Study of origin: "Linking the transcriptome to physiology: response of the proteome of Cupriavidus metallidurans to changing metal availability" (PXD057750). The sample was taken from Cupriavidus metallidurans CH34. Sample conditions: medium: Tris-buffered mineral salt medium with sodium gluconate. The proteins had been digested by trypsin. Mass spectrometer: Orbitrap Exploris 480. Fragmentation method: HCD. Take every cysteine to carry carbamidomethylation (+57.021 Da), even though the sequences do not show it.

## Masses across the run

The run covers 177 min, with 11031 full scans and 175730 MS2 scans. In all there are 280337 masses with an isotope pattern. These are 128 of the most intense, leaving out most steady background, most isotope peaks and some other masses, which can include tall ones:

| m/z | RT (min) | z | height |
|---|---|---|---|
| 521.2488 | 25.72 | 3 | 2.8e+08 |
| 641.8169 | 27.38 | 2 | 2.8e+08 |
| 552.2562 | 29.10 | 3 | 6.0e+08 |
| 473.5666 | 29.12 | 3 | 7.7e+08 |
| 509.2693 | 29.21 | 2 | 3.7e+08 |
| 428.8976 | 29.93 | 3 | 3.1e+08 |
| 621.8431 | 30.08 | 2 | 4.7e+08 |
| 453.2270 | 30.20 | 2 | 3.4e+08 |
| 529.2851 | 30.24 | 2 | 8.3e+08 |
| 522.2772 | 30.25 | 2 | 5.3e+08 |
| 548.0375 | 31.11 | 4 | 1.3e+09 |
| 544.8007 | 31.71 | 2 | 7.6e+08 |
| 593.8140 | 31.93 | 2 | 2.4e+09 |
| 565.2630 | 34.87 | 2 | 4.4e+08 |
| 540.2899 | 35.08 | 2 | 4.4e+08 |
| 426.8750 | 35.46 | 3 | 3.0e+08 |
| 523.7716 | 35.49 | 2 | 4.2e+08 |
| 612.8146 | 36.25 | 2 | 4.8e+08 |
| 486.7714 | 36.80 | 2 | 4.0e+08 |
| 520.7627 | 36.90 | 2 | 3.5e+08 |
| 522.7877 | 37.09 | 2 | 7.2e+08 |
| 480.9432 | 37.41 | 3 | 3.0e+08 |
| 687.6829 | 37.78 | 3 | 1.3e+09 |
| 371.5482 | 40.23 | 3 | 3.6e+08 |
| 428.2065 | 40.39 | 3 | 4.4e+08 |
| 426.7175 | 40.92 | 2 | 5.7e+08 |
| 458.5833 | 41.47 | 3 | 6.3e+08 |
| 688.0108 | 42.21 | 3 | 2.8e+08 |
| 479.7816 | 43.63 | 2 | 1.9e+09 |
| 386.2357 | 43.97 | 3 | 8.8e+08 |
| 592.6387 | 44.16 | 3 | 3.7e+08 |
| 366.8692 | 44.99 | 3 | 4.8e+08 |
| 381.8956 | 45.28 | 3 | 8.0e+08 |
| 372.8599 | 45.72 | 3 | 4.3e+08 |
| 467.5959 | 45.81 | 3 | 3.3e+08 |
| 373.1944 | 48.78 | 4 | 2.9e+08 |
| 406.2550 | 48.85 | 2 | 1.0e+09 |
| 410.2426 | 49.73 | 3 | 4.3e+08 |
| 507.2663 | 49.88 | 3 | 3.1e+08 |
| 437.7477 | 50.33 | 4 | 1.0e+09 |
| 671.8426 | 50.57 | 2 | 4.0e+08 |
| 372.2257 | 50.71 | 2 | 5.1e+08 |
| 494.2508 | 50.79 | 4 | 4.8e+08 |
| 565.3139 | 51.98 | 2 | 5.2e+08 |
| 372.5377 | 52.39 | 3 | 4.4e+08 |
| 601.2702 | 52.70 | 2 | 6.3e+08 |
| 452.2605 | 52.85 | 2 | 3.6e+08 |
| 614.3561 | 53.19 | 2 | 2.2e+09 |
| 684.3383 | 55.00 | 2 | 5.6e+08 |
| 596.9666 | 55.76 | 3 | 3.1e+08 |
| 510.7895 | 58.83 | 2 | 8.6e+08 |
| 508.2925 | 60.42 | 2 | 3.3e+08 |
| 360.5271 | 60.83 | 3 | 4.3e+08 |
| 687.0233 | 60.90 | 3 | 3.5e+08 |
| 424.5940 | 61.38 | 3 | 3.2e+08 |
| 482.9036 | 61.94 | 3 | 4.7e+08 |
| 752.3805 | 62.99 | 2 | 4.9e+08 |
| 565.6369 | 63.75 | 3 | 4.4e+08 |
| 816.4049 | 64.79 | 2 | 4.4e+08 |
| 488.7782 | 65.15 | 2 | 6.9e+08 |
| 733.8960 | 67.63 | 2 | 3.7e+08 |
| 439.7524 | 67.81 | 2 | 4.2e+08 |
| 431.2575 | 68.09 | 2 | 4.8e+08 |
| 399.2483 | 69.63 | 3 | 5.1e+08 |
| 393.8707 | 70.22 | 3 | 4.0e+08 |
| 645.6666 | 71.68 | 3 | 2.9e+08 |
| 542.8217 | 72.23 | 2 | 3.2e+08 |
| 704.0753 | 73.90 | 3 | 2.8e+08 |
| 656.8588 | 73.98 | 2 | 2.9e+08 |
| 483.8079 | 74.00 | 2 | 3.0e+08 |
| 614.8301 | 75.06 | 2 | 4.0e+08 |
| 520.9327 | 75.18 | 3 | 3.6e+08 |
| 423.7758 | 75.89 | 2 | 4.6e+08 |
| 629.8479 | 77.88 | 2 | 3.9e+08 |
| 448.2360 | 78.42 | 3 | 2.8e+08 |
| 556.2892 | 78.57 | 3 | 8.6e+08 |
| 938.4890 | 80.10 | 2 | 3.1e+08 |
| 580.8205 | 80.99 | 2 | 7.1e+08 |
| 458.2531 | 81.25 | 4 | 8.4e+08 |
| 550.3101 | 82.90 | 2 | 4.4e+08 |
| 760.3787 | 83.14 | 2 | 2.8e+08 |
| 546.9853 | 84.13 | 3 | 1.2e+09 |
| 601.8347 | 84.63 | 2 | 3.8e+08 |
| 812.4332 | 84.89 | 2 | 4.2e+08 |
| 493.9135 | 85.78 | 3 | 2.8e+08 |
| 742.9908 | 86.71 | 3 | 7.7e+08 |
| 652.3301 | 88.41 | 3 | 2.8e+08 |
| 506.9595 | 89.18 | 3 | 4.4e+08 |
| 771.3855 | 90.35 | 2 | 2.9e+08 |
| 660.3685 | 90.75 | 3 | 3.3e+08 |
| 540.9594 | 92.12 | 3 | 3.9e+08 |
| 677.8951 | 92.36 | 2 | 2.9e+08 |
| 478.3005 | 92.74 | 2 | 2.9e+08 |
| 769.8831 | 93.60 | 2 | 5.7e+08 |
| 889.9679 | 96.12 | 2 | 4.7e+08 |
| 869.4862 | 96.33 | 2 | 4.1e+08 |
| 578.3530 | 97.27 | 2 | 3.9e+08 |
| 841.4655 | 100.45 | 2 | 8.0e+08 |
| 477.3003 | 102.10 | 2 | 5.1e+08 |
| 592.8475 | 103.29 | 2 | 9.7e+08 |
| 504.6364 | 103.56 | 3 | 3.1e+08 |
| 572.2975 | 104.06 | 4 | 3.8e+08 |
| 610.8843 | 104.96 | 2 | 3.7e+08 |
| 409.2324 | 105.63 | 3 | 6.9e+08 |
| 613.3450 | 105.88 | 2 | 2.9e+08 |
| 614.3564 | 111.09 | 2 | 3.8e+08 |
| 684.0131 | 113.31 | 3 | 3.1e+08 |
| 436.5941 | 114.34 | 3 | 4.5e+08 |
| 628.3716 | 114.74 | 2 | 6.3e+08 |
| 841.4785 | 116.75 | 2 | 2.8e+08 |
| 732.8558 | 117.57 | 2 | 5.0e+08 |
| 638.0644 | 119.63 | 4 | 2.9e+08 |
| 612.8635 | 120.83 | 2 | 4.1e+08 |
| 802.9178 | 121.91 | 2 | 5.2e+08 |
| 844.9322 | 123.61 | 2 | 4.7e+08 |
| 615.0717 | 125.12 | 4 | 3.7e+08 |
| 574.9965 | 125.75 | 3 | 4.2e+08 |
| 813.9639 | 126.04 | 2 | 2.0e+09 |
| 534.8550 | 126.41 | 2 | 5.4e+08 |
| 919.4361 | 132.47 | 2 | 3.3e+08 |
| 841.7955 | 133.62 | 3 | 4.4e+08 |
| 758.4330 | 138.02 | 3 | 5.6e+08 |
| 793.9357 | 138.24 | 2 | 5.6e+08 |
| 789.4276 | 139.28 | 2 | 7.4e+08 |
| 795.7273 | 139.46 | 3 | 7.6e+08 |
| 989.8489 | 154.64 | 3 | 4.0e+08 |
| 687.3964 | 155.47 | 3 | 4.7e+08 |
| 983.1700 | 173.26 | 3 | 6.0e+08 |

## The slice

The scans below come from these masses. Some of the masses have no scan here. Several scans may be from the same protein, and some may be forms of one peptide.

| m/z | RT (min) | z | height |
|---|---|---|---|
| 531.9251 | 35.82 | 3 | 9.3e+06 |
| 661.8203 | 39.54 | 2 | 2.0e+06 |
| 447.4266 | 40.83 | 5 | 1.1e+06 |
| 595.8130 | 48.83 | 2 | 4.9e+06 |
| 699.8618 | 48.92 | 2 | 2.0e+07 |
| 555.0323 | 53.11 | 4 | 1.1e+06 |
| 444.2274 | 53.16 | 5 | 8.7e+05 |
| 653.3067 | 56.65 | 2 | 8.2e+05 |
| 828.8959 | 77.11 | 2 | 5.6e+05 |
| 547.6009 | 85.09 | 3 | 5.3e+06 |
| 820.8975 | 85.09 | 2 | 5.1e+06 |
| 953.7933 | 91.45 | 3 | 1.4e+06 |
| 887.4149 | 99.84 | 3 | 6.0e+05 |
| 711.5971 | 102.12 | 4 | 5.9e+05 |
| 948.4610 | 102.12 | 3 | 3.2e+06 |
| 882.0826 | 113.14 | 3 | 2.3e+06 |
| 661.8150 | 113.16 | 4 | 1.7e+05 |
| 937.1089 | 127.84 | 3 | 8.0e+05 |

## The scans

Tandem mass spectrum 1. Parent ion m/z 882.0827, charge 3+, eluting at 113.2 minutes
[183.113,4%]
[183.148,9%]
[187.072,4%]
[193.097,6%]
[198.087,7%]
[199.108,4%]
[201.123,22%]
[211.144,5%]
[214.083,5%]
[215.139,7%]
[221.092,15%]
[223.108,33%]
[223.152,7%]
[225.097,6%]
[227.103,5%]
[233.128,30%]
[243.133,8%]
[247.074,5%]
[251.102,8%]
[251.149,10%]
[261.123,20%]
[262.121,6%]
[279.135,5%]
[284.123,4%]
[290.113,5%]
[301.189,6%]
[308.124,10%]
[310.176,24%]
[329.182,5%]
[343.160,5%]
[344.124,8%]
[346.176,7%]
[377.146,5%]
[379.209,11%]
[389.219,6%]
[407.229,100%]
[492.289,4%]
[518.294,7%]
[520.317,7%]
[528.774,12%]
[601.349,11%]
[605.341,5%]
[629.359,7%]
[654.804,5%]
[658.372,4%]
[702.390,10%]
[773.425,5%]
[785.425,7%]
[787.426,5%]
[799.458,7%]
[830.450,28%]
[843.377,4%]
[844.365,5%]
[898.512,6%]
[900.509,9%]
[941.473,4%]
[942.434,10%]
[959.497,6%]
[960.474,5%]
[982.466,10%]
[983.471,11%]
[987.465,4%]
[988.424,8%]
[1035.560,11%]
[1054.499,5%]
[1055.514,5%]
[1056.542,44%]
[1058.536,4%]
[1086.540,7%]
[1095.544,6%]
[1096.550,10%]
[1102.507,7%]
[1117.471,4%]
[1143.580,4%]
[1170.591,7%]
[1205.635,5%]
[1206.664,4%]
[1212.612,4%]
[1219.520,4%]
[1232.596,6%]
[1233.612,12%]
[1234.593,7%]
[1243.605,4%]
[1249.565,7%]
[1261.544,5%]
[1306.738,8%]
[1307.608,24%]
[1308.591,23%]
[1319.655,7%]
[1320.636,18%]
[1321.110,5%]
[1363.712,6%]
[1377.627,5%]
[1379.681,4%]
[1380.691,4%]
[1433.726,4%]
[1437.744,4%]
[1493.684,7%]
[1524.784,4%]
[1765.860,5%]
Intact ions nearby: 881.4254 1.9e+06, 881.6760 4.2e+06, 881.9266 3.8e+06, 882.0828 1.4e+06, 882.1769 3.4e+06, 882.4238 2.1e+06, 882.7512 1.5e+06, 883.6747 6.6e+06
Assigned peaks: y6 601.349 | y7 702.390 | y8 773.425 | y9 830.450 | y10 959.497 | y11 1056.542 | y11++ 528.774 | y12 1170.591 | b2 243.133 | b8 843.377 | b9 942.434 | b10 1055.514 | b12 1243.605 | y10-H2O 941.473 | a2 215.139
Best match: IEAGEVEDVLMGCANPEGATGANIAR (90%)
From: Acetyl-CoA acetyltransferase / thiolase (atoB, Q1LM94)
Another precursor seems to contribute: GTGLISHIFDDYAPVR (2+), giving b4 329.182 | y5 605.341 | y8 982.466 | y9 1095.544

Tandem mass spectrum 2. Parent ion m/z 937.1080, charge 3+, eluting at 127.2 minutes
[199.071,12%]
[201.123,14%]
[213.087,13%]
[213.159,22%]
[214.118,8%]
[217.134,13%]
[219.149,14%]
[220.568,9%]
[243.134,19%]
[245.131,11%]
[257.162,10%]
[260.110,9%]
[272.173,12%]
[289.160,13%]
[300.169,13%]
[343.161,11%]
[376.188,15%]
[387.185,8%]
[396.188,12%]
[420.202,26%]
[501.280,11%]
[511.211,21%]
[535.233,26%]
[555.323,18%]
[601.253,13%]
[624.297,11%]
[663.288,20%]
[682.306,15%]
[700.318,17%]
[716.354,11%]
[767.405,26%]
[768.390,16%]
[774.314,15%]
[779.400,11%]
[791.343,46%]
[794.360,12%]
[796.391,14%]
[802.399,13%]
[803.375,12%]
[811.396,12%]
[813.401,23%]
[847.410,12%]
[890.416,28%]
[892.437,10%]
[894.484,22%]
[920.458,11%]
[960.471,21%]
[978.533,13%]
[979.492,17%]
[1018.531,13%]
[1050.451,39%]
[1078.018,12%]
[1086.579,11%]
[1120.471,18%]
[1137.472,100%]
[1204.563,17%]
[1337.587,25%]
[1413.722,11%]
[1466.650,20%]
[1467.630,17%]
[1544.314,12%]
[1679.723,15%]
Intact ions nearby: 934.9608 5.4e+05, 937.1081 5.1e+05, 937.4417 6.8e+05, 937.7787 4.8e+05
Assigned peaks: y2 289.160 | y3 420.202 | y4 535.233 | y5 663.288 | y6 791.343 | y7 890.416 | y8 1050.451 | y9 1137.472 | y11 1337.587 | y12 1466.650 | y15 1679.723 | b2 213.159 | b7 700.318 | b8 813.401 | b9 960.471 | y6-NH3 774.314 | y9-NH3 1120.471 | b7-H2O 682.306 | SI internal 201.123 | GGV internal 214.118 | GGVE internal 343.161 | DIF internal 376.188
Best match: VIADEGDIFVAGGVESISCVQQDMNR (99%)
From: Acetyl-CoA acetyltransferase / thiolase (atoB, Q1LM94)

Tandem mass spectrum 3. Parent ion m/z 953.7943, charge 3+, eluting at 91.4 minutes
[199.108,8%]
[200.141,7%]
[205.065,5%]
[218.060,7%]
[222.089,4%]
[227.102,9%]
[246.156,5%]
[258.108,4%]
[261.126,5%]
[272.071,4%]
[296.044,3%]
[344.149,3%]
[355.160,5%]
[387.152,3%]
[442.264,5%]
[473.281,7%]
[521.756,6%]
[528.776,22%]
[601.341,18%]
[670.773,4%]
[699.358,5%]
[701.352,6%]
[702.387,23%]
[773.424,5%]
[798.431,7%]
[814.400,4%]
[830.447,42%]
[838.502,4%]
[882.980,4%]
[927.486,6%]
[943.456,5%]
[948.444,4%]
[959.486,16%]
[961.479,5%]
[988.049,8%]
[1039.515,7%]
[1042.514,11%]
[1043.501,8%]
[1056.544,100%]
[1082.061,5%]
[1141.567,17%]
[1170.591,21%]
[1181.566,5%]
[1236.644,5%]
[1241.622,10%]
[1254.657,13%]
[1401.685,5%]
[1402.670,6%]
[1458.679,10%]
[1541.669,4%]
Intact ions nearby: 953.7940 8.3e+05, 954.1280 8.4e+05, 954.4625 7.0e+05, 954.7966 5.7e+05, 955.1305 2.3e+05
Relative to scan 1, the neutral mass is about 215.13 Da heavier. The peaks in common include that scan's y6, y7, y8, y9, y10, y11, y11++ and y12.
Assigned peaks: y2 246.156 | y4 473.281 | y6 601.341 | y7 702.387 | y8 773.424 | y9 830.447 | y10 959.486 | y11 1056.544 | y11++ 528.776 | y12 1170.591 | y13 1241.622 | y15 1458.679 | b2 200.141 | b4 442.264 | b7 699.358 | b8 798.431 | b9 927.486 | b10 1042.514 | b10++ 521.756 | b11 1141.567 | b12 1254.657 | b13 1401.685 | b13++ 701.352 | y11-NH3 1039.515 | b12-H2O 1236.644 | PE-CO internal 199.108 | M[Oxidation]G internal 205.065 | GC internal 218.060 | PE internal 227.102 | EAG internal 258.108 | LM[Oxidation] internal 261.126 | PEGA internal 355.160 | EAGE internal 387.152
Best match: AKIEAGEVEDVLM[Oxidation]GCANPEGATGANIAR (99%)
From: Acetyl-CoA acetyltransferase / thiolase (atoB, Q1LM94)

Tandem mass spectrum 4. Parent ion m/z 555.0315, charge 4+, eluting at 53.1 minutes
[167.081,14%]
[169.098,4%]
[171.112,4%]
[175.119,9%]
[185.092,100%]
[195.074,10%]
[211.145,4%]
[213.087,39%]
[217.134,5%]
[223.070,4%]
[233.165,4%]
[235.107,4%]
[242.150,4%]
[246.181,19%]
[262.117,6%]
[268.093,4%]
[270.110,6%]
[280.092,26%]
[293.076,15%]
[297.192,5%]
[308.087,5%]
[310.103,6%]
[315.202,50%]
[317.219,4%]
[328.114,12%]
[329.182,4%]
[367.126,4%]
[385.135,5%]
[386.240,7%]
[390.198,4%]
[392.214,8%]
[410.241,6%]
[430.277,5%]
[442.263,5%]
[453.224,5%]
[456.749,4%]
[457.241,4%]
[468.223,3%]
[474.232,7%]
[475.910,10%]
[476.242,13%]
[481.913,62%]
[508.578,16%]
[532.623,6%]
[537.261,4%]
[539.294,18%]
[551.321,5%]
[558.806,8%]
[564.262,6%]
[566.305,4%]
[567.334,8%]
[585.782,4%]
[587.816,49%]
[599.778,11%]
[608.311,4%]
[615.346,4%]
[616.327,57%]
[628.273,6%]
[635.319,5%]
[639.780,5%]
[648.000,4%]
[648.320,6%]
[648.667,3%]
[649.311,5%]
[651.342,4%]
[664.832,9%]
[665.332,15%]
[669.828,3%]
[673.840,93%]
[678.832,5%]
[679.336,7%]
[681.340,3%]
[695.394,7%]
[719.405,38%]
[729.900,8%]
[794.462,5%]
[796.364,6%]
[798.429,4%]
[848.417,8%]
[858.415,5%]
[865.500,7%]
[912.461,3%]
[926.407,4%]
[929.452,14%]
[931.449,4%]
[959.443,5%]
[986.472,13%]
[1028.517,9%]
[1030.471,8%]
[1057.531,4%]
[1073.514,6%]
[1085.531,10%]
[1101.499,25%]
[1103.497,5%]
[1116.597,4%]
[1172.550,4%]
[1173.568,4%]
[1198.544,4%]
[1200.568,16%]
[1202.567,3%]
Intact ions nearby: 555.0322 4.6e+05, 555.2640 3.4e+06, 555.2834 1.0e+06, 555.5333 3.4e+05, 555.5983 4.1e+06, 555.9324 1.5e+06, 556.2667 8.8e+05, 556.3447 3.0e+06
Assigned peaks: y1 175.119 | y4 430.277 | y5 567.334 | y6 695.394 | y7 794.462 | y8 865.500 | y11 1116.597 | y11++ 558.806 | y12++ 615.346 | y15++ 729.900 | y16++ 798.429 | y16+++ 532.623 | y17+++ 566.305 | y19+++ 648.000
Best match: GAFNMTHGATLGGHAVQHAIAR (90%)
From: Acetyl-CoA acetyltransferase / thiolase (atoB, Q1LM94)

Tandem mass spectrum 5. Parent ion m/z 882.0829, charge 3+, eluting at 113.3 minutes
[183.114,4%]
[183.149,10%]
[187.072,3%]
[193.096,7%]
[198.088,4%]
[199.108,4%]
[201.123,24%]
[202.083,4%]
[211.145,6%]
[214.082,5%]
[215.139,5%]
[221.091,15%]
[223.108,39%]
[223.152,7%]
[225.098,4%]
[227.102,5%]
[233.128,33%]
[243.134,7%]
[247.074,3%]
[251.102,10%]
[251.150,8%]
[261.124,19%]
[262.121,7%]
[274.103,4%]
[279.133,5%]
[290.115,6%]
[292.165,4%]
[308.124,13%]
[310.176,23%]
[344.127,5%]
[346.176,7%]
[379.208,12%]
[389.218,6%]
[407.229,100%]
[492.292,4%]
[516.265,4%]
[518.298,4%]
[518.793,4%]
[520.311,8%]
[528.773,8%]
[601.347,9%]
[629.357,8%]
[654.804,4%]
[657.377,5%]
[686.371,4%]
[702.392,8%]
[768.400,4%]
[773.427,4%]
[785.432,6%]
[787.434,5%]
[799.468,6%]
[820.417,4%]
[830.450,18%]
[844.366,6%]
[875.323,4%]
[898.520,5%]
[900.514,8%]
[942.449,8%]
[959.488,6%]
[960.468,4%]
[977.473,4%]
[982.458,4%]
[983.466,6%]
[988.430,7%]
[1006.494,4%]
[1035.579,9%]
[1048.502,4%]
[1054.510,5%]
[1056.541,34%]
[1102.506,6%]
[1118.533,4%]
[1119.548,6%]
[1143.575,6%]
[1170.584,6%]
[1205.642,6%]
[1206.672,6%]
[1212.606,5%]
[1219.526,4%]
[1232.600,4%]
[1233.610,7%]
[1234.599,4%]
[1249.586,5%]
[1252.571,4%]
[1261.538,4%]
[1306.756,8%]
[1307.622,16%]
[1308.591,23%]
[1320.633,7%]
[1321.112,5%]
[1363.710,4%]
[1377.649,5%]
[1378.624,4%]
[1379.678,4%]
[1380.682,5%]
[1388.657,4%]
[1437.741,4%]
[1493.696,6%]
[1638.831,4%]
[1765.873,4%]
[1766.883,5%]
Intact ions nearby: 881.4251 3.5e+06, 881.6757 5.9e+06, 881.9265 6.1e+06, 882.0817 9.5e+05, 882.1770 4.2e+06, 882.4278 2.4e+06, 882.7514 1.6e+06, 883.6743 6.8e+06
Same precursor as scan 1 and at about the same time. The peaks in common include that scan's y6, y7, y8, y9, y10, y11, y11++ and y12.
Assigned peaks: y6 601.347 | y7 702.392 | y8 773.427 | y9 830.450 | y10 959.488 | y11 1056.541 | y11++ 528.773 | y12 1170.584 | b2 243.134 | b9 942.449 | a2 215.139
Best match: IEAGEVEDVLMGCANPEGATGANIAR (90%)
From: Acetyl-CoA acetyltransferase / thiolase (atoB, Q1LM94)

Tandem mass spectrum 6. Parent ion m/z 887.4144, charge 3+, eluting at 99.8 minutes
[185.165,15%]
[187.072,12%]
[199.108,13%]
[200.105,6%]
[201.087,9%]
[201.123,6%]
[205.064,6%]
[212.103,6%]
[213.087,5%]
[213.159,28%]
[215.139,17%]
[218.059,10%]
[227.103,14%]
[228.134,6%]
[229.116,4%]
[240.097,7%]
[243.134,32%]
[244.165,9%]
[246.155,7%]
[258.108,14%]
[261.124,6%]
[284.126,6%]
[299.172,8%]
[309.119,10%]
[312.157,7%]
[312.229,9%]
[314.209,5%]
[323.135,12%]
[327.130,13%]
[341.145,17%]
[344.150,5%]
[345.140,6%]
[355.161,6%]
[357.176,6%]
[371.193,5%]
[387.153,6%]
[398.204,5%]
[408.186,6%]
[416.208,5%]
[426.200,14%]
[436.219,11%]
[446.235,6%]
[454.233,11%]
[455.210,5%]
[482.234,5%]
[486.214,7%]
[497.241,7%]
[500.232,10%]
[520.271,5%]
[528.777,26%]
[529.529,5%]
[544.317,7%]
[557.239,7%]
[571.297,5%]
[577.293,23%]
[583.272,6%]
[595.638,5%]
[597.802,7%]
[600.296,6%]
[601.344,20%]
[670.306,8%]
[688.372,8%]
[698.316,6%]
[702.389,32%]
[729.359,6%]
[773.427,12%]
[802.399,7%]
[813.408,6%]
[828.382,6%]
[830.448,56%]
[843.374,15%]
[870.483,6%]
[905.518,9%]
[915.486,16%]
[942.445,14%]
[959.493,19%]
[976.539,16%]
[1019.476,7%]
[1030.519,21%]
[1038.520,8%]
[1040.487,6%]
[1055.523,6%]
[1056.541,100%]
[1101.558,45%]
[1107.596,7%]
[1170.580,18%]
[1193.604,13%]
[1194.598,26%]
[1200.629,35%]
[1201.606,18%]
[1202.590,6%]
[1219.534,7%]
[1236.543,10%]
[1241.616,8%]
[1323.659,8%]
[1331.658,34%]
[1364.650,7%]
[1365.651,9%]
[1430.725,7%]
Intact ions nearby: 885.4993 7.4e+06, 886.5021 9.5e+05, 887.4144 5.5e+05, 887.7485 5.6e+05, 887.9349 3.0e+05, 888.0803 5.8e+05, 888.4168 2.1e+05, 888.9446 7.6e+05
Compared with scan 5, this peptide measures about 15.99 Da heavier. Recurring here: that scan's y6, y7, y8, y9, y10, y11, y11++ and y12.
Assigned peaks: y2 246.155 | y5 544.317 | y6 601.344 | y7 702.389 | y8 773.427 | y9 830.448 | y10 959.493 | y11 1056.541 | y11++ 528.777 | y12 1170.580 | y13 1241.616 | b2 243.134 | b4 371.193 | b5 500.232 | b8 843.374 | b9 942.445 | b10 1055.523 | y9-NH3 813.408 | y11-H2O 1038.520 | y11-NH3++ 520.271 | y12-NH3++ 577.293 | a2 215.139 | PEG internal 284.126 | ANI internal 299.172 | NPE-H2O internal 323.135 | NPE internal 341.145 | PEGA internal 355.161 | AGEV internal 357.176 | EAGE internal 387.153
Best match: IEAGEVEDVLM[Oxidation]GCANPEGATGANIAR (99%)
From: Acetyl-CoA acetyltransferase / thiolase (atoB, Q1LM94)
Another precursor seems to contribute: EGASVMVADLNLEAAER (2+), giving b2 187.072 | b3 258.108 | b4 345.140 | y4 446.235 | y8 915.486 | y9 1030.519 | y10 1101.558 | y11 1200.629 | y12 1331.658 | y13 1430.725

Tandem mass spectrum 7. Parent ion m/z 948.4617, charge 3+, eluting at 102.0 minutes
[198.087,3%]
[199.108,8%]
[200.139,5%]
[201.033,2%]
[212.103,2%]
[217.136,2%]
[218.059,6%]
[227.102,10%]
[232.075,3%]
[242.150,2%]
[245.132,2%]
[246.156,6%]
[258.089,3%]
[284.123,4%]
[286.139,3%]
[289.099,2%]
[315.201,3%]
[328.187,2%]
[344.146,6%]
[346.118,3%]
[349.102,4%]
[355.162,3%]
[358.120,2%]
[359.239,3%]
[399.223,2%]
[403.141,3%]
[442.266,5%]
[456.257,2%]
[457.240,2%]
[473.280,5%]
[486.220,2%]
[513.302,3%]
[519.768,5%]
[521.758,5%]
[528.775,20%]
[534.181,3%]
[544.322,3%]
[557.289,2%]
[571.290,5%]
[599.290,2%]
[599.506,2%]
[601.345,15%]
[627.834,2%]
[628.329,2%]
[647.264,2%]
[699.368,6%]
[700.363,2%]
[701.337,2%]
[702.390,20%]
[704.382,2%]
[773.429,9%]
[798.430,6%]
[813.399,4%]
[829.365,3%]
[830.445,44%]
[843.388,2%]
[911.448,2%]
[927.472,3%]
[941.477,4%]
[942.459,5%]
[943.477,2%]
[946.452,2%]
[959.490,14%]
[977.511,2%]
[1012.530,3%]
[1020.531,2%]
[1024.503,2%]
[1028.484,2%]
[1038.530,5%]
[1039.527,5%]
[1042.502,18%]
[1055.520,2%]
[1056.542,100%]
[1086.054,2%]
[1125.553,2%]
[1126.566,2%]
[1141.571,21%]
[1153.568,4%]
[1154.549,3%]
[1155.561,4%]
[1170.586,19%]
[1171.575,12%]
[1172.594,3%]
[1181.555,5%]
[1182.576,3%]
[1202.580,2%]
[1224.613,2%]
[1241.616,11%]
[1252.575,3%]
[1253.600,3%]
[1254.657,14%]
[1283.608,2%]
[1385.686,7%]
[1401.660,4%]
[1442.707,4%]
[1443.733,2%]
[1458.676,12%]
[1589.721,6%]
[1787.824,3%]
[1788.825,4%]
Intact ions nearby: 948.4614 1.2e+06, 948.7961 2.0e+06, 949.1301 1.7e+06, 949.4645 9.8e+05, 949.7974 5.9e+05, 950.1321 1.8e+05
Compared with scan 3, the neutral mass is about 16.00 Da lighter. Shared peaks include that scan's y8, y9, y10, y11, y11++, y12, y13 and y15. Shifted by that mass: that scan's b13 to 1385.686.
Assigned peaks: y2 246.156 | y3 359.239 | y4 473.280 | y5 544.322 | y6 601.345 | y7 702.390 | y8 773.429 | y9 830.445 | y10 959.490 | y11 1056.542 | y11++ 528.775 | y12 1170.586 | y13 1241.616 | y14 1401.660 | y14++ 701.337 | y15 1458.676 | y16 1589.721 | b2 200.139 | b4 442.266 | b5 513.302 | b7 699.368 | b8 798.430 | b9 927.472 | b10 1042.502 | b10++ 521.758 | b11 1141.571 | b11++ 571.290 | b12 1254.657 | b12++ 627.834 | b13 1385.686 | b14 1442.707 | b17 1787.824 | y4-NH3 456.257 | y10-H2O 941.477 | y11-H2O 1038.530 | y11-NH3 1039.527 | y11-H2O++ 519.768 | y12-NH3 1153.568 | y13-NH3 1224.613 | y17-NH3++ 843.388 | b10-H2O 1024.503 | prec-H2O+++ 942.459 | PE-CO internal 199.108 | NP internal 212.103 | LM-CO internal 217.136 | GC internal 218.059 | PE internal 227.102 | CA internal 232.075 | LM internal 245.132 | PEG internal 284.123 | GEV internal 286.139 | GCA internal 289.099 | DVL internal 328.187 | VED internal 344.146 | CAN internal 346.118 | MGC internal 349.102 | PEGA internal 355.162 | GCAN internal 403.141 | b17 isotope 1788.825
Best match: AKIEAGEVEDVLMGCANPEGATGANIAR (99%)
From: Acetyl-CoA acetyltransferase / thiolase (atoB, Q1LM94)

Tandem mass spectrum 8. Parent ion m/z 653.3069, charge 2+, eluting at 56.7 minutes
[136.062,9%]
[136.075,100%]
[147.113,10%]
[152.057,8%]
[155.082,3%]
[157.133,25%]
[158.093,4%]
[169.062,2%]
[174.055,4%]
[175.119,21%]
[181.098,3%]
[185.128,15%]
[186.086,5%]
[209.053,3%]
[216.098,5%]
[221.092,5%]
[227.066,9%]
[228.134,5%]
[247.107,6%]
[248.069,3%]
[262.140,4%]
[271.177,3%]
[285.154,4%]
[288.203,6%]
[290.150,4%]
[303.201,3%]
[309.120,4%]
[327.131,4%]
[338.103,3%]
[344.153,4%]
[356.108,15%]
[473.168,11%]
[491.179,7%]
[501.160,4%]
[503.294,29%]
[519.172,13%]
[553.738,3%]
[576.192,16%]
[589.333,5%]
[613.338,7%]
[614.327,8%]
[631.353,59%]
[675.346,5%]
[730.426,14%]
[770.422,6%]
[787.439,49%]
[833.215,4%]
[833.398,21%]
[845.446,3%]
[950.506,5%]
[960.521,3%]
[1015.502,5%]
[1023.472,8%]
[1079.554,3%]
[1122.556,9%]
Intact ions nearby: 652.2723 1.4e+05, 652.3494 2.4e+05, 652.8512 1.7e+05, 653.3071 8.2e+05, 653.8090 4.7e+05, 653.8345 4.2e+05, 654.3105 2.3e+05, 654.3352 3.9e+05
Assigned peaks: y1 175.119 | y2 288.203 | y4 503.294 | y5 631.353 | y6 730.426 | y7 787.439 | y8 950.506 | y9 1079.554 | b2 227.066 | b3 356.108 | b4 519.172 | b5 576.192 | y1-NH3 158.093 | y2-NH3 271.177 | y5-H2O 613.338 | y5-NH3 614.327 | y7-NH3 770.422 | b2-H2O 209.053 | b4-H2O 501.160 | a4 491.179 | QS internal 216.098 | YG internal 221.092 | VQ internal 228.134 | GVQ internal 285.154 | immonium Y 136.075
Best match: [Gln->pyro-Glu]-QDEYGVQSQLR (99%)
From: Acetyl-CoA acetyltransferase / thiolase (atoB, Q1LM94)

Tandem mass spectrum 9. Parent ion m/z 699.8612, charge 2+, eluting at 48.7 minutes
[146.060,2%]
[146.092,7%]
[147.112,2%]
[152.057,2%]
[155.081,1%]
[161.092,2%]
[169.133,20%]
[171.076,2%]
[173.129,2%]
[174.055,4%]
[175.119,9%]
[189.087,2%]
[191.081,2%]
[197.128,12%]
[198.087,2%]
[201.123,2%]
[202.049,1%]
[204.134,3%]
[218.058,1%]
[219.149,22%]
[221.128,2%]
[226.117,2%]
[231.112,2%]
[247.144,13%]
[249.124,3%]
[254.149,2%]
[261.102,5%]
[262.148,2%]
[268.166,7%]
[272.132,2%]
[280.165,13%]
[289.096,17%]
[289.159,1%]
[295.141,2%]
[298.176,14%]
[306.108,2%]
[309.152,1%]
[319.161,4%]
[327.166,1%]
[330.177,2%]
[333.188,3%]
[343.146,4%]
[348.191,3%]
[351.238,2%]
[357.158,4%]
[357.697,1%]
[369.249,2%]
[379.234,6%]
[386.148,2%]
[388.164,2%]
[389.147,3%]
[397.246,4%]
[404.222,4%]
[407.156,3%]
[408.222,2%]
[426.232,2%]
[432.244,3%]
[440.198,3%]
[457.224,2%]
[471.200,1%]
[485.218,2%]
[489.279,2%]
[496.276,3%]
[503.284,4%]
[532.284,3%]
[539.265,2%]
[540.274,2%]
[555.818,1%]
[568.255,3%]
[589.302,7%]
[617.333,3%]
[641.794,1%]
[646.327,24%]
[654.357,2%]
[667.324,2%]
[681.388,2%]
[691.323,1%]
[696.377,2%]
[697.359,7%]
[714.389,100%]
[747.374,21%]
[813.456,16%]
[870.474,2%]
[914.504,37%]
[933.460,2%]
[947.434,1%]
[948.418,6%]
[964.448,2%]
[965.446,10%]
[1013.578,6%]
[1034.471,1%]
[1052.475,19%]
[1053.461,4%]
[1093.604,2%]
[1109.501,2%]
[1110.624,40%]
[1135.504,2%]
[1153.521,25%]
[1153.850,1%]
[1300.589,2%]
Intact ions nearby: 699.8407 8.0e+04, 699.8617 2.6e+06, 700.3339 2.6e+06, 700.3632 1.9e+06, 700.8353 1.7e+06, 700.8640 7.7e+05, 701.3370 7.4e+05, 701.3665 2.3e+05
Assigned peaks: y1 175.119 | y2 289.159 | y4 489.279 | y6 617.333 | y7 714.389 | y7++ 357.697 | y8 813.456 | y9 914.504 | y10 1013.578 | y11 1110.624 | y11++ 555.818 | b3 289.096 | b4 386.148 | b5 485.218 | y2-NH3 272.132 | y7-H2O 696.377 | y7-NH3 697.359 | y11-NH3 1093.604 | b6-H2O 568.255 | b7-H2O 667.324 | a3 261.102 | a5 457.224 | PG internal 155.081 | PV-CO internal 169.133 | VT-CO internal 173.129 | PV internal 197.128 | VT internal 201.123 | GC internal 218.058 | PGA internal 226.117 | VPG internal 254.149 | PVT-H2O internal 280.165 | PVT internal 298.176 | PGAT internal 327.166 | CPV internal 357.158 | PVTV internal 397.246 | PGATV internal 426.232 | PGATVN internal 540.274
Best match: AGCPVTVPGATVNR (99%)
From: Acetyl-CoA acetyltransferase / thiolase (atoB, Q1LM94)

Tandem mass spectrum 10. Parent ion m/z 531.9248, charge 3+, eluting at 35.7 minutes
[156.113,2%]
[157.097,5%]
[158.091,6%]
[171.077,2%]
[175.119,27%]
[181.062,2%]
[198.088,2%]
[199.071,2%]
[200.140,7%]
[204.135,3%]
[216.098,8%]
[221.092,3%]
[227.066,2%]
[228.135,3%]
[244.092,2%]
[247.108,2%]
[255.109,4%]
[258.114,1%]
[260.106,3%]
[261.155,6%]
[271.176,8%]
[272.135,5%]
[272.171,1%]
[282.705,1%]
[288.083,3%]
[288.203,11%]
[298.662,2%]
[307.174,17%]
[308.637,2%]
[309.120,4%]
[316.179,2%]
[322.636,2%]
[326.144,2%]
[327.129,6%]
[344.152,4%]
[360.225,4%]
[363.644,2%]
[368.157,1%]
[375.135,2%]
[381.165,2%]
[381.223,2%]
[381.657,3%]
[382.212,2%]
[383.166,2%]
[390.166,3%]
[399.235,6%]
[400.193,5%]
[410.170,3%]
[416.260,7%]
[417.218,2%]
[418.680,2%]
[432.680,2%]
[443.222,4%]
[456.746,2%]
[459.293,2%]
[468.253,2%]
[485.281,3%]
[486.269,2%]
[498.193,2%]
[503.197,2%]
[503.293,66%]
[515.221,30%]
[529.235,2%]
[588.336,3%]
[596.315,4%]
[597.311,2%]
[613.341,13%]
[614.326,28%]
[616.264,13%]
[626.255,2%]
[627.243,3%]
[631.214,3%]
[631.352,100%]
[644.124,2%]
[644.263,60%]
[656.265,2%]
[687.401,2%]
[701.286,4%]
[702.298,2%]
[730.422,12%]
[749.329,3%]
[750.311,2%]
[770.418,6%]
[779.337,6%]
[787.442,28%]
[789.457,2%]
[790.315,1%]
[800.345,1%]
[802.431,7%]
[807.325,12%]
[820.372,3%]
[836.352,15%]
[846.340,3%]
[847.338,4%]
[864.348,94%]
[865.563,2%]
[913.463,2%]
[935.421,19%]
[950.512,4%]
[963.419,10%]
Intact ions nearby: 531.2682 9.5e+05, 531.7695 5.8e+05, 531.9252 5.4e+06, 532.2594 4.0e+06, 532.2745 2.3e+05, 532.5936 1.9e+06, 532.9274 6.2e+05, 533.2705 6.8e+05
Compared with scan 8, the neutral mass is about 288.15 Da heavier. The peaks in common include scan 8's y1, y2, y4, y5, y6, y7 and y8. Shifted by that mass: scan 8's b2 to 515.221 (b4 here), b3 to 644.263 (b5 here), b4 to 807.325 (b6 here), b5 to 864.348 (b7 here).
Assigned peaks: y1 175.119 | y2 288.203 | y3 416.260 | y4 503.293 | y5 631.352 | y5++ 316.179 | y6 730.422 | y7 787.442 | y8 950.512 | b2 272.135 | b3 400.193 | b4 515.221 | b4++ 258.114 | b5 644.263 | b5++ 322.636 | b6 807.325 | b7 864.348 | b7++ 432.680 | b8 963.419 | y1-NH3 158.091 | y2-NH3 271.176 | y3-NH3 399.235 | y4-H2O 485.281 | y4-NH3 486.269 | y5-H2O 613.341 | y5-NH3 614.326 | y5-H2O++ 307.174 | y7-NH3 770.418 | b2-NH3 255.109 | b3-NH3 383.166 | b4-NH3 498.193 | b5-H2O 626.255 | b5-NH3 627.243 | b7-H2O 846.340 | a5 616.264 | a7 836.352 | a8 935.421 | GV internal 157.097 | QS-H2O internal 198.088 | VQ-CO internal 200.140 | QS internal 216.098 | YG internal 221.092 | VQ internal 228.135 | QD internal 244.092 | VQSQ internal 443.222 | RQDE internal 529.235
Best match: DRQDEYGVQSQLR (99%)
From: Acetyl-CoA acetyltransferase / thiolase (atoB, Q1LM94)
Another precursor seems to contribute: MQDVEVVGGK (2+), giving y2 204.135 | b2 260.106 | y3 261.155 | y4 360.225 | b3 375.135 | y5 459.293 | y6 588.336 | y7 687.401 | y8 802.431

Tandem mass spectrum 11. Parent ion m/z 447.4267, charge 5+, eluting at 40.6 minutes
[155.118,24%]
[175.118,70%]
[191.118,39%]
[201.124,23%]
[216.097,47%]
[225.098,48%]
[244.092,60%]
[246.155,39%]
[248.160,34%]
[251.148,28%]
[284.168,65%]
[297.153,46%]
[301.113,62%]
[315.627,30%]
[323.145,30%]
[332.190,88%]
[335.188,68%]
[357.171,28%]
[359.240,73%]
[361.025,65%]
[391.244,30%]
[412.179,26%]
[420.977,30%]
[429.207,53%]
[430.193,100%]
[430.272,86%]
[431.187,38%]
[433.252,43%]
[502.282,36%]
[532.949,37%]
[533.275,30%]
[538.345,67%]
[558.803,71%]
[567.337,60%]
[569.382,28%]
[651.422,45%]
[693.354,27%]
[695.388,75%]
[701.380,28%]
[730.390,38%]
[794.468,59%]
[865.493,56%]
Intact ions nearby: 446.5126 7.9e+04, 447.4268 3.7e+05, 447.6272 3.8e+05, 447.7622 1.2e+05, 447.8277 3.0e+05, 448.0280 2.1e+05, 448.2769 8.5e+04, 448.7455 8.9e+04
Compared with scan 4, the neutral mass is about 16.00 Da heavier. Recurring here: that scan's y1, y4, y5, y6, y7, y8 and y11++.
Assigned peaks: y1 175.118 | y2 246.155 | y3 359.240 | y4 430.272 | y5 567.337 | y5++ 284.168 | y6 695.388 | y7 794.468 | y8 865.493 | y8++ 433.252 | y11++ 558.803 | y14++ 701.380 | GGHA internal 323.145
Best match: GAFNM[Oxidation]THGATLGGHAVQHAIAR (90%)
From: Acetyl-CoA acetyltransferase / thiolase (atoB, Q1LM94)

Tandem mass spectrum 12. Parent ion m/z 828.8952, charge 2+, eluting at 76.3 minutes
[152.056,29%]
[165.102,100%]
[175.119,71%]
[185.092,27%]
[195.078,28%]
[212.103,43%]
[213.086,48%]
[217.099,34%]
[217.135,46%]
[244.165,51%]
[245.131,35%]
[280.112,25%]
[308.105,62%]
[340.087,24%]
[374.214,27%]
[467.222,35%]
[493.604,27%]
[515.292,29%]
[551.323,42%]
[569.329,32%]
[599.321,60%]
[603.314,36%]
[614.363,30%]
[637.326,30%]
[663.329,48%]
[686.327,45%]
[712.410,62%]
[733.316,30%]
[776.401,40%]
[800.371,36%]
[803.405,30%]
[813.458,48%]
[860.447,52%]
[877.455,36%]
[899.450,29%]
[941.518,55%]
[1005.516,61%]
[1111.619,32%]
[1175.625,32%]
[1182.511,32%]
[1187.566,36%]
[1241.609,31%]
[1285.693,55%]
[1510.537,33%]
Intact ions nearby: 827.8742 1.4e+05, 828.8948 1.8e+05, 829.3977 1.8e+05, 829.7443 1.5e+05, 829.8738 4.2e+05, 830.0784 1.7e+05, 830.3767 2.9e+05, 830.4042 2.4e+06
Assigned peaks: y1 175.119 | y3 374.214 | y6 663.329 | y7 776.401 | y8 877.455 | y9 1005.516 | y11 1175.625 | b2 308.105 | y7-CH4SO 712.410 | y8-CH4SO 813.458 | y9-CH4SO 941.518 | y11-CH4SO 1111.619 | y13-CH4SO 1285.693 | a2 280.112
Best match: FCSSGLQTIAM[Oxidation]AAQR (99%)
From: Acetyl-CoA acetyltransferase / thiolase (atoB, Q1LM94)

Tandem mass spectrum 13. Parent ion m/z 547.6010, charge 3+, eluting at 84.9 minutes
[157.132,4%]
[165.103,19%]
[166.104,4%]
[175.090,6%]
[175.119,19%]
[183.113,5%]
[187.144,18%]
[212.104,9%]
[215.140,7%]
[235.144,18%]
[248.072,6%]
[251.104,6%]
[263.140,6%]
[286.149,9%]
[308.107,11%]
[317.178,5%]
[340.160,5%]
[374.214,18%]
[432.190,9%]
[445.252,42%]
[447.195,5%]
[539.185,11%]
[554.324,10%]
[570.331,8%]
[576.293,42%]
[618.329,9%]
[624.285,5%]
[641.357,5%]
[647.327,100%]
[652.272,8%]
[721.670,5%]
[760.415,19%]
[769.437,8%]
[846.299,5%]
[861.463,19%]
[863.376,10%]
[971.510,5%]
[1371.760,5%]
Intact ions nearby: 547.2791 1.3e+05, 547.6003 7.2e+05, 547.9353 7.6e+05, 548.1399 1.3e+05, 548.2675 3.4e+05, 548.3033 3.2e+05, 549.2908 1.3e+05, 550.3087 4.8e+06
Compared with scan 12, the neutral mass is about 15.99 Da lighter. Shared peaks include that scan's b2, y1 and y3. Shifted by that mass: that scan's y6 to 647.327, y7 to 760.415, y8 to 861.463.
Assigned peaks: y1 175.119 | y3 374.214 | y4 445.252 | y5 576.293 | y6 647.327 | y7 760.415 | y8 861.463 | b2 308.107 | b5 539.185 | b6 652.272 | y2-NH3 286.149 | y9-H2O 971.510 | b8-H2O 863.376 | a6 624.285 | TI-CO internal 187.144 | TI internal 215.140 | CS internal 248.072
Best match: FCSSGLQTIAMAAQR (99%)
From: Acetyl-CoA acetyltransferase / thiolase (atoB, Q1LM94)

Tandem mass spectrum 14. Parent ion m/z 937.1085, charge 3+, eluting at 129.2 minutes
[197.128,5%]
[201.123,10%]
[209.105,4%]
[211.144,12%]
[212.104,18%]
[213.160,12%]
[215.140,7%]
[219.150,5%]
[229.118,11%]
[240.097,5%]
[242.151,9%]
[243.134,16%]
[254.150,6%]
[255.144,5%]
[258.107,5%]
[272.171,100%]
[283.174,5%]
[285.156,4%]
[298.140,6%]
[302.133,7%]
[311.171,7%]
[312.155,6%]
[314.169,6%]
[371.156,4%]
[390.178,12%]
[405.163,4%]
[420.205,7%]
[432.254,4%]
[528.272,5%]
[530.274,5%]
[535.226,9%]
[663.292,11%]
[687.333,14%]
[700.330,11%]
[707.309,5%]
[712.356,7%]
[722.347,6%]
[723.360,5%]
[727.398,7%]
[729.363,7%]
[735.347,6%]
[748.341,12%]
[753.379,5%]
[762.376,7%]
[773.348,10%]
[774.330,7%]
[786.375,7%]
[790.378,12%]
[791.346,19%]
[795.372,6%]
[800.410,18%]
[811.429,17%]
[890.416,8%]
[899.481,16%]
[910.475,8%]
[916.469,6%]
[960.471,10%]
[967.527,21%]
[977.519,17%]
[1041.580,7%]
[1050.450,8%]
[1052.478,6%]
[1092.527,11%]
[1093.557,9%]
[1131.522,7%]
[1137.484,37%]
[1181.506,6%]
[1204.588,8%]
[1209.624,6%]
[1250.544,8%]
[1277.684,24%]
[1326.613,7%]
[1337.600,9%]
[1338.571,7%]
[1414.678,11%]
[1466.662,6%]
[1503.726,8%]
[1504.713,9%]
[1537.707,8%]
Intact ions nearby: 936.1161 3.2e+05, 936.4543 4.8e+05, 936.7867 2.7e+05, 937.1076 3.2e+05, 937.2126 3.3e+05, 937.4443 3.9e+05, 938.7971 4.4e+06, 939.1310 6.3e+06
The same precursor as scan 2, but 2 min later. Recurring here: scan 2's y4, y5, y6, y7, y8, y9, y11 and y12.
Assigned peaks: y3 420.205 | y4 535.226 | y5 663.292 | y6 791.346 | y7 890.416 | y8 1050.450 | y9 1137.484 | y11 1337.600 | y12 1466.662 | b2 213.160 | b5 528.272 | b9 960.471 | y6-H2O 773.348 | y6-NH3 774.330 | VAGG internal 285.156
Best match: VIADEGDIFVAGGVESISCVQQDMNR (99%)
From: Acetyl-CoA acetyltransferase / thiolase (atoB, Q1LM94)

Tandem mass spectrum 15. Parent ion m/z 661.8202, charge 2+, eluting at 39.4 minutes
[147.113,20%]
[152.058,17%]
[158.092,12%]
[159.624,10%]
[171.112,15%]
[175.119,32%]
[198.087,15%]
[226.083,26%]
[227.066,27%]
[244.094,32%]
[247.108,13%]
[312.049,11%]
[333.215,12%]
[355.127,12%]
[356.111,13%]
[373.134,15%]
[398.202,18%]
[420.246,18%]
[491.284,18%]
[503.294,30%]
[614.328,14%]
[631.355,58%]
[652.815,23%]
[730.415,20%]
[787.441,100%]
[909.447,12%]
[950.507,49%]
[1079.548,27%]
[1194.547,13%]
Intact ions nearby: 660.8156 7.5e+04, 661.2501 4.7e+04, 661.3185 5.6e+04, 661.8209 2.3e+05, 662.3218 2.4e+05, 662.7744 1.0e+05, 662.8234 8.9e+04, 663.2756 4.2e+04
Against scan 8, this peptide measures about 17.03 Da heavier. Shared peaks include scan 8's y1, y4, y5, y6, y7, y8 and y9. Moved by the same mass: that scan's b2 to 244.094, b3 to 373.134.
Assigned peaks: y1 175.119 | y4 503.294 | y5 631.355 | y6 730.415 | y7 787.441 | y8 950.507 | y9 1079.548 | b2 244.094 | b3 373.134 | y1-NH3 158.092 | y5-NH3 614.328 | b2-H2O 226.083 | b2-NH3 227.066 | b3-H2O 355.127 | b3-NH3 356.111 | prec-H2O++ 652.815
Best match: QDEYGVQSQLR (99%)
From: Acetyl-CoA acetyltransferase / thiolase (atoB, Q1LM94)

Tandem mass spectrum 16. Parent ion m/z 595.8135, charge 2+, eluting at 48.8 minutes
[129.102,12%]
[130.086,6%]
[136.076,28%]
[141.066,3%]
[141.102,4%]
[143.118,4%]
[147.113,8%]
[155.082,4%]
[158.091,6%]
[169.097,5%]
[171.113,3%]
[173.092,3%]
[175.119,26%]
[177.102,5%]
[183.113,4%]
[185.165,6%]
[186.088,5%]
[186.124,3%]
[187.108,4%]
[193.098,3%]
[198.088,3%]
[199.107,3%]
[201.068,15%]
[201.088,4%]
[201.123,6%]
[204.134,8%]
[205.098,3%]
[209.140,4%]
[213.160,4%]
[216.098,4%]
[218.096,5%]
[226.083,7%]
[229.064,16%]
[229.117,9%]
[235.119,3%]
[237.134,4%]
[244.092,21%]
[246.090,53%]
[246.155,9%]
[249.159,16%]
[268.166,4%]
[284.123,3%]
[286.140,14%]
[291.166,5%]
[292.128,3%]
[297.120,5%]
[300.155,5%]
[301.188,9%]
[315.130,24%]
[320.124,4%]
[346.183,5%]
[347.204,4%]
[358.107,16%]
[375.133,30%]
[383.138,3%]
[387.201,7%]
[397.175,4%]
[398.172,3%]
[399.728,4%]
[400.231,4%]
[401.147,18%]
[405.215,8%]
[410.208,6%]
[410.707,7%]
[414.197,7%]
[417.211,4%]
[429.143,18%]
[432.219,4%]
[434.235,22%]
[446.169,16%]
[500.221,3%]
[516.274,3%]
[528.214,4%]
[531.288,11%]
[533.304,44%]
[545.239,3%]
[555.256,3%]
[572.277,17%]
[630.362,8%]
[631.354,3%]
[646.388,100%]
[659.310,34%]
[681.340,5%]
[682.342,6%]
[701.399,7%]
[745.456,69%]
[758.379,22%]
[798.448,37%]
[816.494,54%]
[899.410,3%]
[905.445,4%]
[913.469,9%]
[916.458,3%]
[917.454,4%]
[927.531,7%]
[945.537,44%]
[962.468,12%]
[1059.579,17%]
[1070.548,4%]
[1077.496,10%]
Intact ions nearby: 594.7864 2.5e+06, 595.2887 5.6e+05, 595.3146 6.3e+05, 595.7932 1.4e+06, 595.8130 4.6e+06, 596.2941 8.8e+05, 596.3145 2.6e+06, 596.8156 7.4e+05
Assigned peaks: y1 175.119 | y2 246.155 | y3 347.204 | y4 434.235 | y5 533.304 | y6 646.388 | y7 745.456 | y8 816.494 | y9 945.537 | y10 1059.579 | b2 246.090 | b3 375.133 | b4 446.169 | b5 545.239 | y1-NH3 158.091 | y4-NH3 417.211 | y5-NH3 516.274 | y9-H2O 927.531 | b2-NH3 229.064 | b3-NH3 358.107 | b4-NH3 429.143 | b5-NH3 528.214 | a2 218.096 | AV-CO internal 143.118 | TA-H2O internal 155.082 | VS-H2O internal 169.097 | AV internal 171.113 | TA internal 173.092 | VI-CO internal 185.165 | VS internal 187.108 | EA internal 201.088 | VI internal 213.160 | NE-CO internal 216.098 | NE-H2O internal 226.083 | NE internal 244.092 | NEA-H2O internal 297.120 | EAV internal 300.155 | NEA internal 315.130 | NEAV internal 414.197
Best match: MNEAVIVSTAR (99%)
From: Acetyl-CoA acetyltransferase / thiolase (atoB, Q1LM94)
Another precursor seems to contribute: LDGFVSPEGNR (2+), giving b2 229.117 | b3 286.140 | y3 346.183 | y5 572.277 | y6 659.310 | y7 758.379 | y8 905.445 | y9 962.468 | y10 1077.496

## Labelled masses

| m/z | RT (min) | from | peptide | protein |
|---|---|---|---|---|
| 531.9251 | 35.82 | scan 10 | DRQDEYGVQSQLR | atoB |
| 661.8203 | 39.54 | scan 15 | QDEYGVQSQLR | atoB |
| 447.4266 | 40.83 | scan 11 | GAFNM[Oxidation]THGATLGGHAVQHAIAR | atoB |
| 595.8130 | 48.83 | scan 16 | MNEAVIVSTAR | atoB |
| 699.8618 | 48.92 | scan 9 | AGCPVTVPGATVNR | atoB |
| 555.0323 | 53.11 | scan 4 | GAFNMTHGATLGGHAVQHAIAR | atoB |
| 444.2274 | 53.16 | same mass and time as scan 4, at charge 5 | GAFNMTHGATLGGHAVQHAIAR | atoB |
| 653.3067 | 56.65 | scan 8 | [Gln->pyro-Glu]-QDEYGVQSQLR | atoB |
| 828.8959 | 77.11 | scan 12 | FCSSGLQTIAM[Oxidation]AAQR | atoB |
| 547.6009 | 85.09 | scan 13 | FCSSGLQTIAMAAQR | atoB |
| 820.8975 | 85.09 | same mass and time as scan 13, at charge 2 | FCSSGLQTIAMAAQR | atoB |
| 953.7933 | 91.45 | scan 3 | AKIEAGEVEDVLM[Oxidation]GCANPEGATGANIAR | atoB |
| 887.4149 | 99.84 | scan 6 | IEAGEVEDVLM[Oxidation]GCANPEGATGANIAR | atoB |
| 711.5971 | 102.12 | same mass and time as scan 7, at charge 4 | AKIEAGEVEDVLMGCANPEGATGANIAR | atoB |
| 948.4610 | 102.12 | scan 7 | AKIEAGEVEDVLMGCANPEGATGANIAR | atoB |
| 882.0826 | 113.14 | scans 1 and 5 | IEAGEVEDVLMGCANPEGATGANIAR | atoB |
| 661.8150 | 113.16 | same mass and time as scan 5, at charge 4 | IEAGEVEDVLMGCANPEGATGANIAR | atoB |
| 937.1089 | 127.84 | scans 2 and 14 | VIADEGDIFVAGGVESISCVQQDMNR | atoB |

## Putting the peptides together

- Scans 1, 2, 3, 4, 5, 6, 7, 8, 9, 10, 11, 12, 13, 14, 15 and 16: 9 peptides of Acetyl-CoA acetyltransferase / thiolase (atoB, Q1LM94). These scans cover residues 1-11, 20-69, 75-129 and 164-176 of its 392 residues.